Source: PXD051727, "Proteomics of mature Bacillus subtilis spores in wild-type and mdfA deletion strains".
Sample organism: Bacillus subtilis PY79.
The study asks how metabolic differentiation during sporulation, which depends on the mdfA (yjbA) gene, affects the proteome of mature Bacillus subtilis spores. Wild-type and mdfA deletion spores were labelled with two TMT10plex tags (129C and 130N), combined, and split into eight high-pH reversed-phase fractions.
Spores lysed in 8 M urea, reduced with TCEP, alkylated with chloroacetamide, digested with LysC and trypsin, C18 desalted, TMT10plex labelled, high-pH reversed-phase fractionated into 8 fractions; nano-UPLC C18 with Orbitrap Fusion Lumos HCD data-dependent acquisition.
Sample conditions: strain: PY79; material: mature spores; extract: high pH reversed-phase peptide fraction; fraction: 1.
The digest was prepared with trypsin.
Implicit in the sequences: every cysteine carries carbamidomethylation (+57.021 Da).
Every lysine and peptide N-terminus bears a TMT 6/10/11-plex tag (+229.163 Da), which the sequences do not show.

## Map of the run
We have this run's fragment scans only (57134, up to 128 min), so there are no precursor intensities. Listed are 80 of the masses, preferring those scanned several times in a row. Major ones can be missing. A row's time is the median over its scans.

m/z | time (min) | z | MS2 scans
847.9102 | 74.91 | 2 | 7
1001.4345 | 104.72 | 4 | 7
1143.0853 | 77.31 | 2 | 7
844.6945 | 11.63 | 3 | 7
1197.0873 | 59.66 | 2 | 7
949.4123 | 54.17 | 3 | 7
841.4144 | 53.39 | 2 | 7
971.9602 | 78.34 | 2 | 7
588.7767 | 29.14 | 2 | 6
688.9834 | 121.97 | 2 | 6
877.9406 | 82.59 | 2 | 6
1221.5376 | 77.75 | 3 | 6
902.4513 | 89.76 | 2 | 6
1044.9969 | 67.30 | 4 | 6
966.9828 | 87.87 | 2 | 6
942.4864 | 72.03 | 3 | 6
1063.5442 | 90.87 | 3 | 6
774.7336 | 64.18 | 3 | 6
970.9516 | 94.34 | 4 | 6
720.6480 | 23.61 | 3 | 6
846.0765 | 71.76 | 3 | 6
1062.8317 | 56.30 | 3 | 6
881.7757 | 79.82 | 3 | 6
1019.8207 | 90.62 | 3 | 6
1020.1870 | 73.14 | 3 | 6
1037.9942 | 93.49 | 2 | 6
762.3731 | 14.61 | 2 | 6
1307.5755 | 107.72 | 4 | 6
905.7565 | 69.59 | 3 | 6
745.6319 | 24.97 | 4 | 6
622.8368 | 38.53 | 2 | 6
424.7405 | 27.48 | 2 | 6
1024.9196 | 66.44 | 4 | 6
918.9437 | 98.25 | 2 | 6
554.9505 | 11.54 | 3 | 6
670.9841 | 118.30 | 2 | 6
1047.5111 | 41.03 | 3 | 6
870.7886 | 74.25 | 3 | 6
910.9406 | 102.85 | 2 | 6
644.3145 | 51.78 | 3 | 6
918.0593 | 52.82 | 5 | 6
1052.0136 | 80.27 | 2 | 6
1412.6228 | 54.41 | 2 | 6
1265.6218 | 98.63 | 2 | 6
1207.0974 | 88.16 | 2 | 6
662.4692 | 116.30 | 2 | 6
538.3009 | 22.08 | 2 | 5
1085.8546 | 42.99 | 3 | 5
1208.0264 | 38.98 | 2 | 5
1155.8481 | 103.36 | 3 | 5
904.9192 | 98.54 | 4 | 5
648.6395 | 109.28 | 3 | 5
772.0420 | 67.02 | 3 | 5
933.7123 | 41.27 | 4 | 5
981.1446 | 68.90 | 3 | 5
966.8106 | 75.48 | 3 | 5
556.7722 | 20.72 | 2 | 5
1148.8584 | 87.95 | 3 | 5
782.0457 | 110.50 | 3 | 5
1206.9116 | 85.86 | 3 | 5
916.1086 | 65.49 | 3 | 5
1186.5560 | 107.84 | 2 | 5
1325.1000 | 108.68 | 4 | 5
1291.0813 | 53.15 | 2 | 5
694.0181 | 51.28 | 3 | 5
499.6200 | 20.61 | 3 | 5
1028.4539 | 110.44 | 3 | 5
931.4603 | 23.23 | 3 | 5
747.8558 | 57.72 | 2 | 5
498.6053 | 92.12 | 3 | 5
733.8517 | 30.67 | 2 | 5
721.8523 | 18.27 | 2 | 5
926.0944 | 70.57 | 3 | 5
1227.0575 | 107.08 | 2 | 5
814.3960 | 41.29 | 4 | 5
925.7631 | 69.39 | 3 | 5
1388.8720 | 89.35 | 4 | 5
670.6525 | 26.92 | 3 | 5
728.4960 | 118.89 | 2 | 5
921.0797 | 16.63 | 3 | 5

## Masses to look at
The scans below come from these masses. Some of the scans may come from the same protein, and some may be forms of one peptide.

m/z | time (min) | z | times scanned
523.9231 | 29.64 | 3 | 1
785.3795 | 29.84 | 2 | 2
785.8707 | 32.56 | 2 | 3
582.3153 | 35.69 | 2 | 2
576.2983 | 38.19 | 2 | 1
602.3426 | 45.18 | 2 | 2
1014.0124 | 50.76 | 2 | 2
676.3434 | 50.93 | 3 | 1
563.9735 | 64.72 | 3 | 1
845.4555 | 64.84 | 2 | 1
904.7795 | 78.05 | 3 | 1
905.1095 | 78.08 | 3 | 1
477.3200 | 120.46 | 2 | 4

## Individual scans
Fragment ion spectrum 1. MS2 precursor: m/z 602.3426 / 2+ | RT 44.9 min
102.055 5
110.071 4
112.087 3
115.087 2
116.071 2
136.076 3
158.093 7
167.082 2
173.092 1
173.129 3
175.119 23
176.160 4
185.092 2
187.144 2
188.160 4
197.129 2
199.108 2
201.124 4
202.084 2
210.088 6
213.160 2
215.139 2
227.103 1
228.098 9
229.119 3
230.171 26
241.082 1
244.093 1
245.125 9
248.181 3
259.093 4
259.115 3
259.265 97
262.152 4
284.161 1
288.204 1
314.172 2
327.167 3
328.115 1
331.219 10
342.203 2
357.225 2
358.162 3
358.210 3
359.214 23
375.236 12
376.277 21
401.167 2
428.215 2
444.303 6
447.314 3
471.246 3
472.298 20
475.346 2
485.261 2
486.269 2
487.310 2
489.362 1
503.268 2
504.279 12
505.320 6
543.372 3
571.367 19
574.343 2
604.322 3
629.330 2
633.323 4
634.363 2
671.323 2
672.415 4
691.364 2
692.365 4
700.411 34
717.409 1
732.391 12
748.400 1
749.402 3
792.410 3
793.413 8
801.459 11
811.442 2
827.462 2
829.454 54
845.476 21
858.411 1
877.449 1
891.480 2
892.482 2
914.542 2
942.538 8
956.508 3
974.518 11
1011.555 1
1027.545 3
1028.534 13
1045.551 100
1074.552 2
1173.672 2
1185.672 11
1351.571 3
Proposed peptide: EIVEEISR
Assignment confidence: high
Protein: Iron-sulfur cluster assembly protein SufB (sufB, O32162)
Fragment ions: 829.454: b5 | 700.411: b4 | 230.171: intact tag | 359.214: b1 | 175.119: y1 | 845.476: y7 | 472.298: b2 | 571.367: b3 | 504.279: y4 | 375.236: y3 | 732.391: y6 | 801.459: a5 | 331.219: a1 | 245.125: y2-NH3 | 942.538: b6 | 158.093: y1-NH3 | 444.303: a2 | 102.055: imm E | 672.415: a4 | 633.323: y5 | 262.152: y2 | 358.162: int. VEE | 471.246: int. IVEE | 358.210: y3-NH3 | 543.372: a3 | 112.087: imm R-NH3 | 914.542: a6 | 811.442: b5-H2O | 827.462: y7-H2O | 342.203: int. IVE | 486.269: y4-H2O | 357.225: y3-H2O | 1011.555: b7-H2O

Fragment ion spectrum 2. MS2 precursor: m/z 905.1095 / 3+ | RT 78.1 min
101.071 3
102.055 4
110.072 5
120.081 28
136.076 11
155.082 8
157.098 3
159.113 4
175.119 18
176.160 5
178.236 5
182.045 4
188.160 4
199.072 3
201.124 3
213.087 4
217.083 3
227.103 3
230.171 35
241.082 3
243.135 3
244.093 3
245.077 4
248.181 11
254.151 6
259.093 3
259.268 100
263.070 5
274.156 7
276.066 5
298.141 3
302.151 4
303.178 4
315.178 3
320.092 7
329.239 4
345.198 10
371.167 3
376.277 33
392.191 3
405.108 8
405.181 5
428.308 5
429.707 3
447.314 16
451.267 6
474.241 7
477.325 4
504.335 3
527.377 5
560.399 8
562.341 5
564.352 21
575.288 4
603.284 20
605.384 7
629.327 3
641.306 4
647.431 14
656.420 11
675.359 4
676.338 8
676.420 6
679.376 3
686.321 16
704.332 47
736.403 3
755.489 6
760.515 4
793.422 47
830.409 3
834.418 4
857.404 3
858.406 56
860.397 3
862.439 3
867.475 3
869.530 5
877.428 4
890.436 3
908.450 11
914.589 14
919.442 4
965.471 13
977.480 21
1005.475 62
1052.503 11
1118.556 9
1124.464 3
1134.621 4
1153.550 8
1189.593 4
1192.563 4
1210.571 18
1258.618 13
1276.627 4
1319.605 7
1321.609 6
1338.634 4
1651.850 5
Proposed peptide: DEETPGFLASVQGTSGN[+0.9840]GGDILYR
Assignment confidence: high
Protein: Beta-ketoacyl-[acyl-carrier-protein] synthase III 2 (fabHB, O07600)
Fragment ions: 1005.475: b7 | 858.406: b6 | 704.332: b4 | 793.422: y7 | 230.171: intact tag | 120.081: imm F | 977.480: a7 | 564.352: y4 | 603.284: b3 | 175.119: y1 | 1210.571: y12 | 686.321: b4-H2O | 965.471: y9 | 1258.618: b10-H2O | 1052.503: y10 | 136.076: imm Y | 908.450: y8 | 345.198: b1 | 1118.556: b8 | 155.082: int. PG | 1153.550: y11 | 676.338: a4 | 474.241: b2 | 451.267: y3 | 1321.609: y13-NH3 | 102.055: imm E | 575.288: a3 | 1189.593: b9 | 302.151: int. PGF | 1338.634: y13 | 1192.563: y12-H2O | 1276.627: b10 | 890.436: y8-H2O | 259.093: int. EE | 241.082: int. EE-H2O | 736.403: y6 | 830.409: a6 | 679.376: y5 | 101.071: imm Q

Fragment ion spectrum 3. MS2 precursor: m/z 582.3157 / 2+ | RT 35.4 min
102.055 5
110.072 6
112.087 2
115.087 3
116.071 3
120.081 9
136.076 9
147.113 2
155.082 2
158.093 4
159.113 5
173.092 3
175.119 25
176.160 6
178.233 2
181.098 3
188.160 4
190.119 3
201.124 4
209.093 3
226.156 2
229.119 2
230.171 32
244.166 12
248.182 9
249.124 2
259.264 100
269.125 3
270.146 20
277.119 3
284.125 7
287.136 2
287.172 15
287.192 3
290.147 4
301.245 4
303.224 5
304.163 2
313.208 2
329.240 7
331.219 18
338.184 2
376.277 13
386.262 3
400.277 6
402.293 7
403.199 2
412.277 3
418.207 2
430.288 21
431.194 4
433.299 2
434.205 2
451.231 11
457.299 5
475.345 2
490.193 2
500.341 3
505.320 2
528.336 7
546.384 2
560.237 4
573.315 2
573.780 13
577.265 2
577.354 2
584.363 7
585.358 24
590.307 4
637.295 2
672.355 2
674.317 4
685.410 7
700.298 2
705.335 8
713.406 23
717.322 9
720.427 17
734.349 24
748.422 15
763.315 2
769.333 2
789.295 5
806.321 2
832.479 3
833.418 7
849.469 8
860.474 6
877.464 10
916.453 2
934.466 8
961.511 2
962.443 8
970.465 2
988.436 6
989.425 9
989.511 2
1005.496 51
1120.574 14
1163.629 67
Proposed peptide: TVPGEFER
Assignment confidence: high
Protein: Beta-ketoacyl-[acyl-carrier-protein] synthase III 2 (fabHB, O07600)
Fragment ions: 1163.629: p | 230.171: intact tag | 175.119: y1 | 734.349: y6 | 713.406: b5 | 430.288: b2 | 331.219: b1 | 451.231: y3 | 120.081: imm F | 717.322: y6-NH3 | 833.418: y7 | 584.363: b4 | 284.125: int. PGE | 685.410: a5 | 402.293: a2 | 860.474: b6 | 303.224: a1 | 102.055: imm E | 158.093: y1-NH3 | 431.194: int. PGEF | 560.237: int. PGEFE | 412.277: b2-H2O | 832.479: a6 | 287.136: y2-NH3 | 434.205: y3-NH3 | 112.087: imm R-NH3 | 304.163: y2 | 989.511: b7 | 573.315: p-H2O(2+) | 637.295: y5

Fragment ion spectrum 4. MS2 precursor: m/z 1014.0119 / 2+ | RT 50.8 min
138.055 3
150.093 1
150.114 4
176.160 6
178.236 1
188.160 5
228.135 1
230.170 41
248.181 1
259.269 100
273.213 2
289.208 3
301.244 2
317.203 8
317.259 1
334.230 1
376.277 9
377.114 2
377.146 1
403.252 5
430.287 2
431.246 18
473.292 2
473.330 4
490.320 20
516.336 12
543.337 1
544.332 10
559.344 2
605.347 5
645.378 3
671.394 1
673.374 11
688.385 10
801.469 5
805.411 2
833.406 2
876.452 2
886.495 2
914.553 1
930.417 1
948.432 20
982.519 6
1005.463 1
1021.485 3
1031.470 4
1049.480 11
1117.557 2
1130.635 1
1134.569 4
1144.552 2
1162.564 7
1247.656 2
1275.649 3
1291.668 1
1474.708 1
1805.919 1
Proposed peptide: SNIECDTLIM[+15.9949]DNK
Assignment confidence: high
Protein: Iron-sulfur cluster assembly protein SufB (sufB, O32162)
Fragment ions: 230.170: intact tag | 948.432: b6 | 490.320: y2 | 431.246: b2 | 516.336: a3 | 1049.480: b7 | 673.374: b4 | 688.385: y4-CH4SO | 544.332: b3 | 376.277: y1 | 317.203: b1 | 1162.564: b8 | 605.347: y3 | 801.469: y5-CH4SO | 403.252: a2 | 1134.569: a8 | 1031.470: b7-H2O | 1021.485: a7 | 645.378: a4 | 289.208: a1 | 1275.649: b9 | 1144.552: b8-H2O | 805.411: a5 | 1247.656: a9 | 473.292: y2-NH3 | 833.406: b5 | 377.114: int. CDT | 930.417: b6-H2O | 1130.635: y8-CH4SO | 914.553: y6-CH4SO

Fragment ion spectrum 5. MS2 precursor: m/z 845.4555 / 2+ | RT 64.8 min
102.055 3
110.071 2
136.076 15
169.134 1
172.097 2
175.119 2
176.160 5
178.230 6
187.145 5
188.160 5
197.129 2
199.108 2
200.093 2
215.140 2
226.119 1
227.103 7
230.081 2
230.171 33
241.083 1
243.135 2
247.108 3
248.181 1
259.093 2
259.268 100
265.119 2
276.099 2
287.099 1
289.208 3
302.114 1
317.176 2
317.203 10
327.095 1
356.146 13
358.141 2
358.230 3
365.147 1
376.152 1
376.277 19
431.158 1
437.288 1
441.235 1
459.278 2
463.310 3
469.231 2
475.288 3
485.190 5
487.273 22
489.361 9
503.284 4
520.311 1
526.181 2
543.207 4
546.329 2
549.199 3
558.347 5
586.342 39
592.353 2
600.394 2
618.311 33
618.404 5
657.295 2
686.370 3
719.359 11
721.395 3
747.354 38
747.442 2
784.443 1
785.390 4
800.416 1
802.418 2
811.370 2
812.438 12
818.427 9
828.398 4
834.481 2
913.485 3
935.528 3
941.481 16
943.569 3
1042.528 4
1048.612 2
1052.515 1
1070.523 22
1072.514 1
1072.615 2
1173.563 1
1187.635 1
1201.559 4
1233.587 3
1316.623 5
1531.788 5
Proposed peptide: SWDEVPEEIK
Assignment confidence: high
Protein: Iron-sulfur cluster assembly protein SufB (sufB, O32162)
Fragment ions: 747.354: b4 | 618.311: b3 | 230.171: intact tag | 376.277: y1 | 356.146: int. PEE | 719.359: a4 | 317.203: b1 | 489.361: y2 | 618.404: y3 | 503.284: b2 | 1201.559: b8 | 289.208: a1 | 943.569: y6 | 102.055: imm E | 475.288: a2 | 1072.615: y7 | 747.442: y4 | 469.231: int. PEEI | 600.394: y3-H2O | 1072.514: b7 | 1187.635: y8 | 431.158: int. WDE | 1173.563: a8

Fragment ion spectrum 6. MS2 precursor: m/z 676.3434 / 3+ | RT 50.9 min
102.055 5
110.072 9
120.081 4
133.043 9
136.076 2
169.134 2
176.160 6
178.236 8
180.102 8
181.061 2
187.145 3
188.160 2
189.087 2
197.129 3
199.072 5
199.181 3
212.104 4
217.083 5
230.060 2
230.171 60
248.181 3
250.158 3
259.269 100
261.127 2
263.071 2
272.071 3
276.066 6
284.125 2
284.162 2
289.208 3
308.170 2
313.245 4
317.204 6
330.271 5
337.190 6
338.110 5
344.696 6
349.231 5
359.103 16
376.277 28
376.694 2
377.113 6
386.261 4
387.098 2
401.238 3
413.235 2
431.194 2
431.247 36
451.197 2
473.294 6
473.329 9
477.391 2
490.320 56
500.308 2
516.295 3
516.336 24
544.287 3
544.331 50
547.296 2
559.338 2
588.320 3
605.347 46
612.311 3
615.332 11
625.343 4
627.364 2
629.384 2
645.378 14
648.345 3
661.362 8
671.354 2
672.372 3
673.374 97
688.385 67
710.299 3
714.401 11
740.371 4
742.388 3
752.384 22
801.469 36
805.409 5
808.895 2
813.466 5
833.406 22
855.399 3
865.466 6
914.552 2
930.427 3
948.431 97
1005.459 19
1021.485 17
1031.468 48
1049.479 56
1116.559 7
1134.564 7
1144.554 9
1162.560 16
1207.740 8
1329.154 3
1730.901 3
Same neutral mass as scan 4, in a different charge state and at about the same time. Shared peaks include scan 4's b4, b5, b6, b7, b8, y1, y2 and y3.
Proposed peptide: SNIECDTLIM[+15.9949]DNK
Assignment confidence: high
Protein: Iron-sulfur cluster assembly protein SufB (sufB, O32162)
Fragment ions: 948.431: b6 | 673.374: b4 | 688.385: y4-CH4SO | 230.171: intact tag | 1049.479: b7 | 490.320: y2 | 544.331: b3 | 1031.468: b7-H2O | 605.347: y3 | 431.247: b2 | 801.469: y5-CH4SO | 376.277: y1 | 516.336: a3 | 833.406: b5 | 752.384: y4 | 1021.485: a7 | 1162.560: b8 | 359.103: int. CDT-H2O | 645.378: a4 | 1144.554: b8-H2O | 133.043: imm C(cam) | 1134.564: a8 | 377.113: int. CDT | 344.696: y4-CH4SO(2+) | 317.204: b1 | 865.466: y5 | 473.294: y2-NH3 | 276.066: int. CD | 805.409: a5 | 102.055: imm E | 199.072: int. DT-H2O | 217.083: int. DT | 930.427: b6-H2O | 289.208: a1 | 588.320: y3-NH3 | 376.694: y4(2+) | 413.235: b2-H2O | 263.071: int. M[+15.9949]D | 914.552: y6-CH4SO | 189.087: int. DT-CO | 261.127: int. IM[+15.9949]

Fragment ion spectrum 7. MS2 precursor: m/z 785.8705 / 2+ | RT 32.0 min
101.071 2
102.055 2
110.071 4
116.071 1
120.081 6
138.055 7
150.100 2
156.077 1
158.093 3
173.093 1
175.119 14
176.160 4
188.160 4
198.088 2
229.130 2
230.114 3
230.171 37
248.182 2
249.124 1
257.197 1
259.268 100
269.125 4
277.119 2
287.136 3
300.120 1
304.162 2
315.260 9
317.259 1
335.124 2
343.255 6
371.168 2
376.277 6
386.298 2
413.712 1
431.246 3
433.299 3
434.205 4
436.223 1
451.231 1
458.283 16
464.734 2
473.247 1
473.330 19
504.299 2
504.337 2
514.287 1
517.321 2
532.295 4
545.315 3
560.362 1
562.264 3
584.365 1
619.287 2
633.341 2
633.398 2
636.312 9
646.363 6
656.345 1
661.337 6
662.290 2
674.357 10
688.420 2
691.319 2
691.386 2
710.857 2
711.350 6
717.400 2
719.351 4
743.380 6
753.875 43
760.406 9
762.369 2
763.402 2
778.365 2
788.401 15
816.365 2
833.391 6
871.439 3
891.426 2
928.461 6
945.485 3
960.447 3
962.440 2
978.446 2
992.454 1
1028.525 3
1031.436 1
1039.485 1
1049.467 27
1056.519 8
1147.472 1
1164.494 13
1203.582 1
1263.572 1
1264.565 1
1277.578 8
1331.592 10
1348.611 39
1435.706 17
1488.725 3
Proposed peptide: IN[+0.9840]SENM[+15.9949]GQFER
Assignment confidence: high
Protein: Iron-sulfur cluster assembly protein SufB (sufB, O32162)
Fragment ions: 753.875: p-CH4SO(2+) | 230.171: intact tag | 1049.467: y9-CH4SO | 458.283: b2 | 788.401: b5 | 175.119: y1 | 1164.494: y10-CH4SO | 674.357: b4 | 636.312: y5 | 760.406: a5 | 315.260: a1 | 1056.519: b8-CH4SO | 646.363: a4 | 343.255: b1 | 833.391: y7-CH4SO | 120.081: imm F | 928.461: b7-CH4SO | 719.351: y6-CH4SO | 434.205: y3-NH3 | 158.093: y1-NH3 | 545.315: b3 | 562.264: y4-NH3 | 871.439: b6-CH4SO | 287.136: y2-NH3 | 102.055: imm E | 619.287: y5-NH3 | 962.440: y8-CH4SO | 517.321: a3 | 304.162: y2 | 101.071: imm Q | 451.231: y3 | 656.345: b4-H2O | 992.454: b7 | 1203.582: b9-CH4SO

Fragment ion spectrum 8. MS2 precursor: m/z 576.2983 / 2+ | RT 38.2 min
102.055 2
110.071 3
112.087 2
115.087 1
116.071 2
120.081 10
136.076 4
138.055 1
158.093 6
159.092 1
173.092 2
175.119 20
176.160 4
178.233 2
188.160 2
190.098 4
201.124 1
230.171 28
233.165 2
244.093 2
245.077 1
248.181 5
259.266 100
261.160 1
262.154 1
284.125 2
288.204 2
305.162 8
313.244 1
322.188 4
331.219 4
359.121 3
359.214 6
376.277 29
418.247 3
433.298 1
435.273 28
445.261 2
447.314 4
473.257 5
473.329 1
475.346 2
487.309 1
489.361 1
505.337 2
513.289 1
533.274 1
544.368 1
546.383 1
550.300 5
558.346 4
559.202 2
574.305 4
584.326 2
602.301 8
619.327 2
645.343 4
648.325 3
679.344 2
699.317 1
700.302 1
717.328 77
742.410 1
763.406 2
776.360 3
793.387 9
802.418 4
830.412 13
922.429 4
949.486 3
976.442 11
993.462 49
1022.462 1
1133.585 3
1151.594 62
Proposed peptide: ENEDIFR
Assignment confidence: high
Protein: Iron-sulfur cluster assembly protein SufB (sufB, O32162)
Fragment ions: 717.328: b4 | 1151.594: p | 230.171: intact tag | 435.273: y3 | 175.119: y1 | 830.412: b5 | 120.081: imm F | 793.387: y6 | 305.162: y2-NH3 | 602.301: b3 | 158.093: y1-NH3 | 359.214: b1 | 550.300: y4 | 473.257: b2 | 574.305: a3 | 322.188: y2 | 331.219: a1 | 802.418: a5 | 359.121: int. NED | 418.247: y3-NH3 | 776.360: y6-NH3 | 102.055: imm E | 445.261: a2 | 112.087: imm R-NH3 | 679.344: y5 | 699.317: b4-H2O | 700.302: b4-NH3 | 533.274: y4-NH3

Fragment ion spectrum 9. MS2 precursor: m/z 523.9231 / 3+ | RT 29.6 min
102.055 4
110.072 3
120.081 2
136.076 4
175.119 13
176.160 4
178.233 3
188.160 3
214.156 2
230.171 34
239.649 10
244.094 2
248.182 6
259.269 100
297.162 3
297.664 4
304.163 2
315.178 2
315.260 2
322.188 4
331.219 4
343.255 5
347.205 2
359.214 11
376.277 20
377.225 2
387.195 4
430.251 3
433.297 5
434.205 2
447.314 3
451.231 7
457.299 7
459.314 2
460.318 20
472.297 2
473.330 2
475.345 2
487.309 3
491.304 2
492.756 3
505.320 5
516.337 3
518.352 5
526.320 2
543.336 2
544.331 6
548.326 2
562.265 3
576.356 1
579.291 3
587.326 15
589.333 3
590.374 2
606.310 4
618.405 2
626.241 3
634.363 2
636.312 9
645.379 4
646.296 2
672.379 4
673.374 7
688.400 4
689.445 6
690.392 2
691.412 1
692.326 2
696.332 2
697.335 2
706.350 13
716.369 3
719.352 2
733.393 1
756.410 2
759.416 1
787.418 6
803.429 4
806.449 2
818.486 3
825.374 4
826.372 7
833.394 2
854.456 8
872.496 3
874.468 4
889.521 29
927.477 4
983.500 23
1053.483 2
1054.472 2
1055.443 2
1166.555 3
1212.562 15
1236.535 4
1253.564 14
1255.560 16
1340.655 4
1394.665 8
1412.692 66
Compared with scan 7, the neutral mass is about 0.98 Da lighter. Recurring here: that scan's b1, y1, y2, y3 and y5. Moved by the same mass: that scan's b2 to 457.299, b3 to 544.331, b4 to 673.374, b5 to 787.418.
Proposed peptide: INSENM[+15.9949]GQFER
Assignment confidence: fairly high
Protein: Iron-sulfur cluster assembly protein SufB (sufB, O32162)
Fragment ions: 230.171: intact tag | 175.119: y1 | 636.312: y5 | 451.231: y3 | 457.299: b2 | 673.374: b4 | 544.331: b3 | 787.418: b5 | 343.255: b1 | 927.477: b7-CH4SO | 102.055: imm E | 645.379: a4 | 516.337: a3 | 562.265: y4-NH3 | 579.291: y4 | 526.320: b3-H2O | 833.394: y7-CH4SO | 120.081: imm F | 719.352: y6-CH4SO | 315.260: a1 | 304.163: y2 | 434.205: y3-NH3

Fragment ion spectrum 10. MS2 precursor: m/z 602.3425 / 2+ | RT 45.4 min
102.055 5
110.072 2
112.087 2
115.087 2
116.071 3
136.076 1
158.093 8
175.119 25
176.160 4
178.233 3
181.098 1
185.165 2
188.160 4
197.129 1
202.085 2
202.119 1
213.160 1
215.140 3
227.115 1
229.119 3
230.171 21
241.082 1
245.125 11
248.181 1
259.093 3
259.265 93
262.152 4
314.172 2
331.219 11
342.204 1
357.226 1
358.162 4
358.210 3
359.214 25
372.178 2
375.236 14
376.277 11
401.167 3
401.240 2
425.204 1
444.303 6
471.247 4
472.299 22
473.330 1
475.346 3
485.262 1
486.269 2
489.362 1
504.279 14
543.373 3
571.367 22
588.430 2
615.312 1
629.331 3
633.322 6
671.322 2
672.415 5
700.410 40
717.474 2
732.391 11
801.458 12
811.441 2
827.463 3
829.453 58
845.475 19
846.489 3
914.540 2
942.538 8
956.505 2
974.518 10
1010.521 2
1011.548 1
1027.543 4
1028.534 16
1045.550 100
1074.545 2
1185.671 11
Same precursor as scan 1. Recurring here: scan 1's b6, y1, y2, y3, y4, y5, y6 and y7.
Proposed peptide: EIVEEISR
Assignment confidence: high
Protein: Iron-sulfur cluster assembly protein SufB (sufB, O32162)
Fragment ions: 829.453: b5 | 700.410: b4 | 359.214: b1 | 175.119: y1 | 571.367: b3 | 472.299: b2 | 230.171: intact tag | 845.475: y7 | 375.236: y3 | 504.279: y4 | 801.458: a5 | 331.219: a1 | 732.391: y6 | 245.125: y2-NH3 | 942.538: b6 | 158.093: y1-NH3 | 444.303: a2 | 633.322: y5 | 672.415: a4 | 102.055: imm E | 262.152: y2 | 471.247: int. IVEE | 358.162: int. VEE | 259.093: int. EE | 543.373: a3 | 358.210: y3-NH3 | 229.119: int. VE | 827.463: y7-H2O | 112.087: imm R-NH3 | 914.540: a6 | 185.165: int. IV-CO | 486.269: y4-H2O | 372.178: int. EEI | 811.441: b5-H2O | 213.160: int. IV | 357.226: y3-H2O | 342.204: int. IVE | 615.312: y5-H2O | 241.082: int. EE-H2O

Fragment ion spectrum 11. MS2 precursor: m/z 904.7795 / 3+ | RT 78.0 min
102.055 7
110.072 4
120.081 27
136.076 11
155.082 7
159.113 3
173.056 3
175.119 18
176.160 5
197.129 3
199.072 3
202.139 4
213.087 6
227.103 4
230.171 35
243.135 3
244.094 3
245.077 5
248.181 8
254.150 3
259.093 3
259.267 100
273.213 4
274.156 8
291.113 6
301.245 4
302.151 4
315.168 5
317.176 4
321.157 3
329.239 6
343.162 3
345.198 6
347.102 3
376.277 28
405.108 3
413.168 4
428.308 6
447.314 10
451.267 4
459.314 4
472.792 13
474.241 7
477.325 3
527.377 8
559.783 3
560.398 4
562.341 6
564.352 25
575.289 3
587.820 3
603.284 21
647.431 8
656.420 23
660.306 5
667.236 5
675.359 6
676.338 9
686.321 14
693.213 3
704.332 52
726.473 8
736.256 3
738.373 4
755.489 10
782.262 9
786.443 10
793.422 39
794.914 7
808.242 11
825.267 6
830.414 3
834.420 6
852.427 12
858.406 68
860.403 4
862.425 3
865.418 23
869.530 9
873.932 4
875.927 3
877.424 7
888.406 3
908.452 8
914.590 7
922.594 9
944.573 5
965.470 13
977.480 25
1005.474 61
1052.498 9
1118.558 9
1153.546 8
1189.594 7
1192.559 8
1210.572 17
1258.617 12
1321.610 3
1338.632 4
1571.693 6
Against scan 2, this peptide measures about 0.99 Da lighter. The peaks in common include that scan's b6, b7, b8, b9, y1, y3, y4 and y7.
Proposed peptide: DEETPGFLASVQGTSGNGGDILYR
Assignment confidence: high
Protein: Beta-ketoacyl-[acyl-carrier-protein] synthase III 2 (fabHB, O07600)
Fragment ions: 858.406: b6 | 1005.474: b7 | 704.332: b4 | 793.422: y7 | 230.171: intact tag | 120.081: imm F | 977.480: a7 | 564.352: y4 | 603.284: b3 | 175.119: y1 | 686.321: b4-H2O | 1258.617: b10-H2O | 136.076: imm Y | 676.338: a4 | 1118.558: b8 | 1192.559: y12-NH3 | 1189.594: b9 | 102.055: imm E | 474.241: b2 | 345.198: b1 | 315.168: int. SVQ | 302.151: int. PGF | 451.267: y3 | 321.157: y2-NH3 | 830.414: a6 | 575.289: a3 | 343.162: int. GGDI

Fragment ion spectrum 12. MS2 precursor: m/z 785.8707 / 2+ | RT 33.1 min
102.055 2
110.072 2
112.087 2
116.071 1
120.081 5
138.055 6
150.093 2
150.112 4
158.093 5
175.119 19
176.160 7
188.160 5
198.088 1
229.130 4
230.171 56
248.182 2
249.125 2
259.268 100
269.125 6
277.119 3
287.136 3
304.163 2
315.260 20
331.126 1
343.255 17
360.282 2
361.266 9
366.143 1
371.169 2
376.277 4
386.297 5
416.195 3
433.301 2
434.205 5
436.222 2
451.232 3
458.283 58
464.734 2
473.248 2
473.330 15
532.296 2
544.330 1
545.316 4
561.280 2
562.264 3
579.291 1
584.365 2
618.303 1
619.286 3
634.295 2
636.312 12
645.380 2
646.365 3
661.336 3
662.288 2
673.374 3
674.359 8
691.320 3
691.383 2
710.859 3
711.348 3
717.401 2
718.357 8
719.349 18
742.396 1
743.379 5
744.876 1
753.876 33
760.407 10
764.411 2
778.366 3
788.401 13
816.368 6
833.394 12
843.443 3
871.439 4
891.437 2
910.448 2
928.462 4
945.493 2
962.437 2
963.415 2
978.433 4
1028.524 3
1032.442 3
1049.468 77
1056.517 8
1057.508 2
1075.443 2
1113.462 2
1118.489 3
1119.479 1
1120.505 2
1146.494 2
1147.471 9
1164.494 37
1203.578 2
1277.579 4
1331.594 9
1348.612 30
The same precursor as scan 7. Recurring here: scan 7's b2, b3, b4, b5, y1, y2, y3 and y5.
Proposed peptide: IN[+0.9840]SENM[+15.9949]GQFER
Assignment confidence: high
Protein: Iron-sulfur cluster assembly protein SufB (sufB, O32162)
Fragment ions: 1049.468: y9-CH4SO | 458.283: b2 | 230.171: intact tag | 1164.494: y10-CH4SO | 753.876: p-CH4SO(2+) | 315.260: a1 | 175.119: y1 | 719.349: y6-CH4SO | 343.255: b1 | 788.401: b5 | 833.394: y7-CH4SO | 636.312: y5 | 760.407: a5 | 674.359: b4 | 1056.517: b8-CH4SO | 120.081: imm F | 434.205: y3-NH3 | 158.093: y1-NH3 | 928.462: b7-CH4SO | 545.316: b3 | 871.439: b6-CH4SO | 287.136: y2-NH3 | 646.365: a4 | 562.264: y4-NH3 | 619.286: y5-NH3 | 451.232: y3 | 304.163: y2 | 1113.462: y9 | 962.437: y8-CH4SO | 112.087: imm R-NH3 | 561.280: y4-H2O | 102.055: imm E | 618.303: y5-H2O | 331.126: int. SEN | 579.291: y4

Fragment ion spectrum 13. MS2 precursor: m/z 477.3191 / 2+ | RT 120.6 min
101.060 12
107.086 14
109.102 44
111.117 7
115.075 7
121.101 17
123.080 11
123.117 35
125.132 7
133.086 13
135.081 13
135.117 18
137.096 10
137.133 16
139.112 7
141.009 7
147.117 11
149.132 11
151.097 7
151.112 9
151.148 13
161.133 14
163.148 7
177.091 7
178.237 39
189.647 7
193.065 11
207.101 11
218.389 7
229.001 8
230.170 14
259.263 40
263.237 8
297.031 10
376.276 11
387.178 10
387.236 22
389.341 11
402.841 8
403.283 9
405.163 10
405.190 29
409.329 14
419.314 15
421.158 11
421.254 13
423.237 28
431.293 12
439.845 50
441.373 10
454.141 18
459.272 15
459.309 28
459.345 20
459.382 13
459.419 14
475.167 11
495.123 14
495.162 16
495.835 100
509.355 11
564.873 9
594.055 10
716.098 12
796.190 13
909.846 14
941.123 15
Proposed peptide: no peptide assigned

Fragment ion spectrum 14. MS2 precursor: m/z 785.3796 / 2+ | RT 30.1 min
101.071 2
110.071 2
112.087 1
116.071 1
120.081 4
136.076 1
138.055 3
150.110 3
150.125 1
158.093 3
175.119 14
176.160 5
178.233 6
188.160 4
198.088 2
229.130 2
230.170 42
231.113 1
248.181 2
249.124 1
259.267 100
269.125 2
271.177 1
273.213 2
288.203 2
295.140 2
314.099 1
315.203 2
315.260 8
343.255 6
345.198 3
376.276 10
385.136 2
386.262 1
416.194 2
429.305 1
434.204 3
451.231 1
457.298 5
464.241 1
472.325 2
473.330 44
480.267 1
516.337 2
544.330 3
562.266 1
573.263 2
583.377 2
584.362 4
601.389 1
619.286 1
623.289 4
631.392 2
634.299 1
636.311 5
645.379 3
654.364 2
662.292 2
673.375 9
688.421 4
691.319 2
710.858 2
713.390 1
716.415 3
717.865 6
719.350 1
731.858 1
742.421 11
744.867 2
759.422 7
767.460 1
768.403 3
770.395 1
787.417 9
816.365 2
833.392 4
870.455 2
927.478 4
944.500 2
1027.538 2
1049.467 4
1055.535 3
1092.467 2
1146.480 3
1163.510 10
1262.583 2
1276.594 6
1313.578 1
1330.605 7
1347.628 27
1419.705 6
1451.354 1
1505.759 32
The same neutral mass as scan 9, in a different charge state and at about the same time. The peaks in common include scan 9's b1, b2, b3, b4, b5, y1, y3 and y5.
Proposed peptide: INSENM[+15.9949]GQFER
Assignment confidence: fairly high
Protein: Iron-sulfur cluster assembly protein SufB (sufB, O32162)
Fragment ions: 230.170: intact tag | 175.119: y1 | 1163.510: y10-CH4SO | 673.375: b4 | 787.417: b5 | 315.260: a1 | 759.422: a5 | 343.255: b1 | 636.311: y5 | 457.298: b2 | 120.081: imm F | 927.478: b7-CH4SO | 1049.467: y9-CH4SO | 833.392: y7-CH4SO | 645.379: a4 | 434.204: y3-NH3 | 1055.535: b8-CH4SO | 158.093: y1-NH3 | 544.330: b3 | 516.337: a3 | 870.455: b6-CH4SO | 101.071: imm Q | 770.395: b5-NH3 | 451.231: y3 | 619.286: y5-NH3 | 429.305: a2 | 562.266: y4-NH3 | 719.350: y6-CH4SO | 112.087: imm R-NH3

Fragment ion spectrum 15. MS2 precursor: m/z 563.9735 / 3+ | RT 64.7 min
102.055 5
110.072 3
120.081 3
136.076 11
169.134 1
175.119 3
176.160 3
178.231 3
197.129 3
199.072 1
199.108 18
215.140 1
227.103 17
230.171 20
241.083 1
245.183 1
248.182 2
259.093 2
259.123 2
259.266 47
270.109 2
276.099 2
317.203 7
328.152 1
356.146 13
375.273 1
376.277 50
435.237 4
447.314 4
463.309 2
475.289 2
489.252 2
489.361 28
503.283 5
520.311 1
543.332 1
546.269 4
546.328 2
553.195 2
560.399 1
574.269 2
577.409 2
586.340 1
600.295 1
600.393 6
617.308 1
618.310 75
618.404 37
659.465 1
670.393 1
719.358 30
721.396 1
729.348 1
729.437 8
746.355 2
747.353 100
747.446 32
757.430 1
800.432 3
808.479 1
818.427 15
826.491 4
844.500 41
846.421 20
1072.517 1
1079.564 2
Same neutral mass as scan 5, at another charge and at about the same time. Recurring here: that scan's b2, b3, b4, b7, y1, y2, y3 and y4.
Proposed peptide: SWDEVPEEIK
Assignment confidence: high
Protein: Iron-sulfur cluster assembly protein SufB (sufB, O32162)
Fragment ions: 747.353: b4 | 618.310: b3 | 376.277: y1 | 844.500: y5 | 618.404: y3 | 747.446: y4 | 719.358: a4 | 489.361: y2 | 230.171: intact tag | 846.421: b5 | 199.108: int. PE-CO | 227.103: int. PE | 818.427: a5 | 356.146: int. PEE | 729.437: y4-H2O | 317.203: b1 | 600.393: y3-H2O | 503.283: b2 | 102.055: imm E | 826.491: y5-H2O | 197.129: int. VP | 475.289: a2 | 259.093: int. EE | 729.348: b4-H2O | 241.083: int. EE-H2O | 1072.517: b7 | 169.134: int. VP-CO | 245.183: y2(2+) | 600.295: b3-H2O

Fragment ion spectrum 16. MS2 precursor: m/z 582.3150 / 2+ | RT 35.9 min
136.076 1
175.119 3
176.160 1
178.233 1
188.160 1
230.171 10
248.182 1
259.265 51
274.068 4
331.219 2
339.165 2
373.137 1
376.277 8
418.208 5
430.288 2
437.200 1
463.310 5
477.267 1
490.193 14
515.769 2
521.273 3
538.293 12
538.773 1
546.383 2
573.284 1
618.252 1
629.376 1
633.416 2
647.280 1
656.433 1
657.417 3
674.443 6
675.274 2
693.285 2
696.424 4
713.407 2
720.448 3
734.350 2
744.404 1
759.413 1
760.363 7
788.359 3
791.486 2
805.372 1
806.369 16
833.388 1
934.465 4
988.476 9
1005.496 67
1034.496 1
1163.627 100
Same precursor as scan 3. Shared peaks include scan 3's b1, b2, b5, y1 and y6.
Proposed peptide: TVPGEFER
Assignment confidence: fairly high
Protein: Beta-ketoacyl-[acyl-carrier-protein] synthase III 2 (fabHB, O07600)
Fragment ions: 1163.627: p | 230.171: intact tag | 175.119: y1 | 734.350: y6 | 430.288: b2 | 331.219: b1 | 713.407: b5

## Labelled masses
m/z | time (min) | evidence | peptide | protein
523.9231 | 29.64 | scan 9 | INSENM[+15.9949]GQFER | sufB
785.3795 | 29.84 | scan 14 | INSENM[+15.9949]GQFER | sufB
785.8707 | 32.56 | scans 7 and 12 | IN[+0.9840]SENM[+15.9949]GQFER | sufB
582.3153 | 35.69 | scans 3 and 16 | TVPGEFER | fabHB
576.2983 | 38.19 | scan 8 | ENEDIFR | sufB
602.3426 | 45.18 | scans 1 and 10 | EIVEEISR | sufB
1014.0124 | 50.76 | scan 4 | SNIECDTLIM[+15.9949]DNK | sufB
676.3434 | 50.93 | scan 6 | SNIECDTLIM[+15.9949]DNK | sufB
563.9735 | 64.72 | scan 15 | SWDEVPEEIK | sufB
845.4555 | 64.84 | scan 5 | SWDEVPEEIK | sufB
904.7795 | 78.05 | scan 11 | DEETPGFLASVQGTSGNGGDILYR | fabHB
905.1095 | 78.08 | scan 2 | DEETPGFLASVQGTSGN[+0.9840]GGDILYR | fabHB
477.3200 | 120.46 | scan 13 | unknown | -

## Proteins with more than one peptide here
- Scans 1, 4, 5, 6, 7, 8, 9, 10, 12, 14 and 15: 5 peptides of Iron-sulfur cluster assembly protein SufB (sufB, O32162). These scans cover residues 32-39, 91-100, 152-158, 204-214 and 371-383 of its 465 residues.
- Scans 2, 3, 11 and 16: 2 peptides of Beta-ketoacyl-[acyl-carrier-protein] synthase III 2 (fabHB, O07600). These scans cover residues 170-193 and 225-232 of its 325 residues.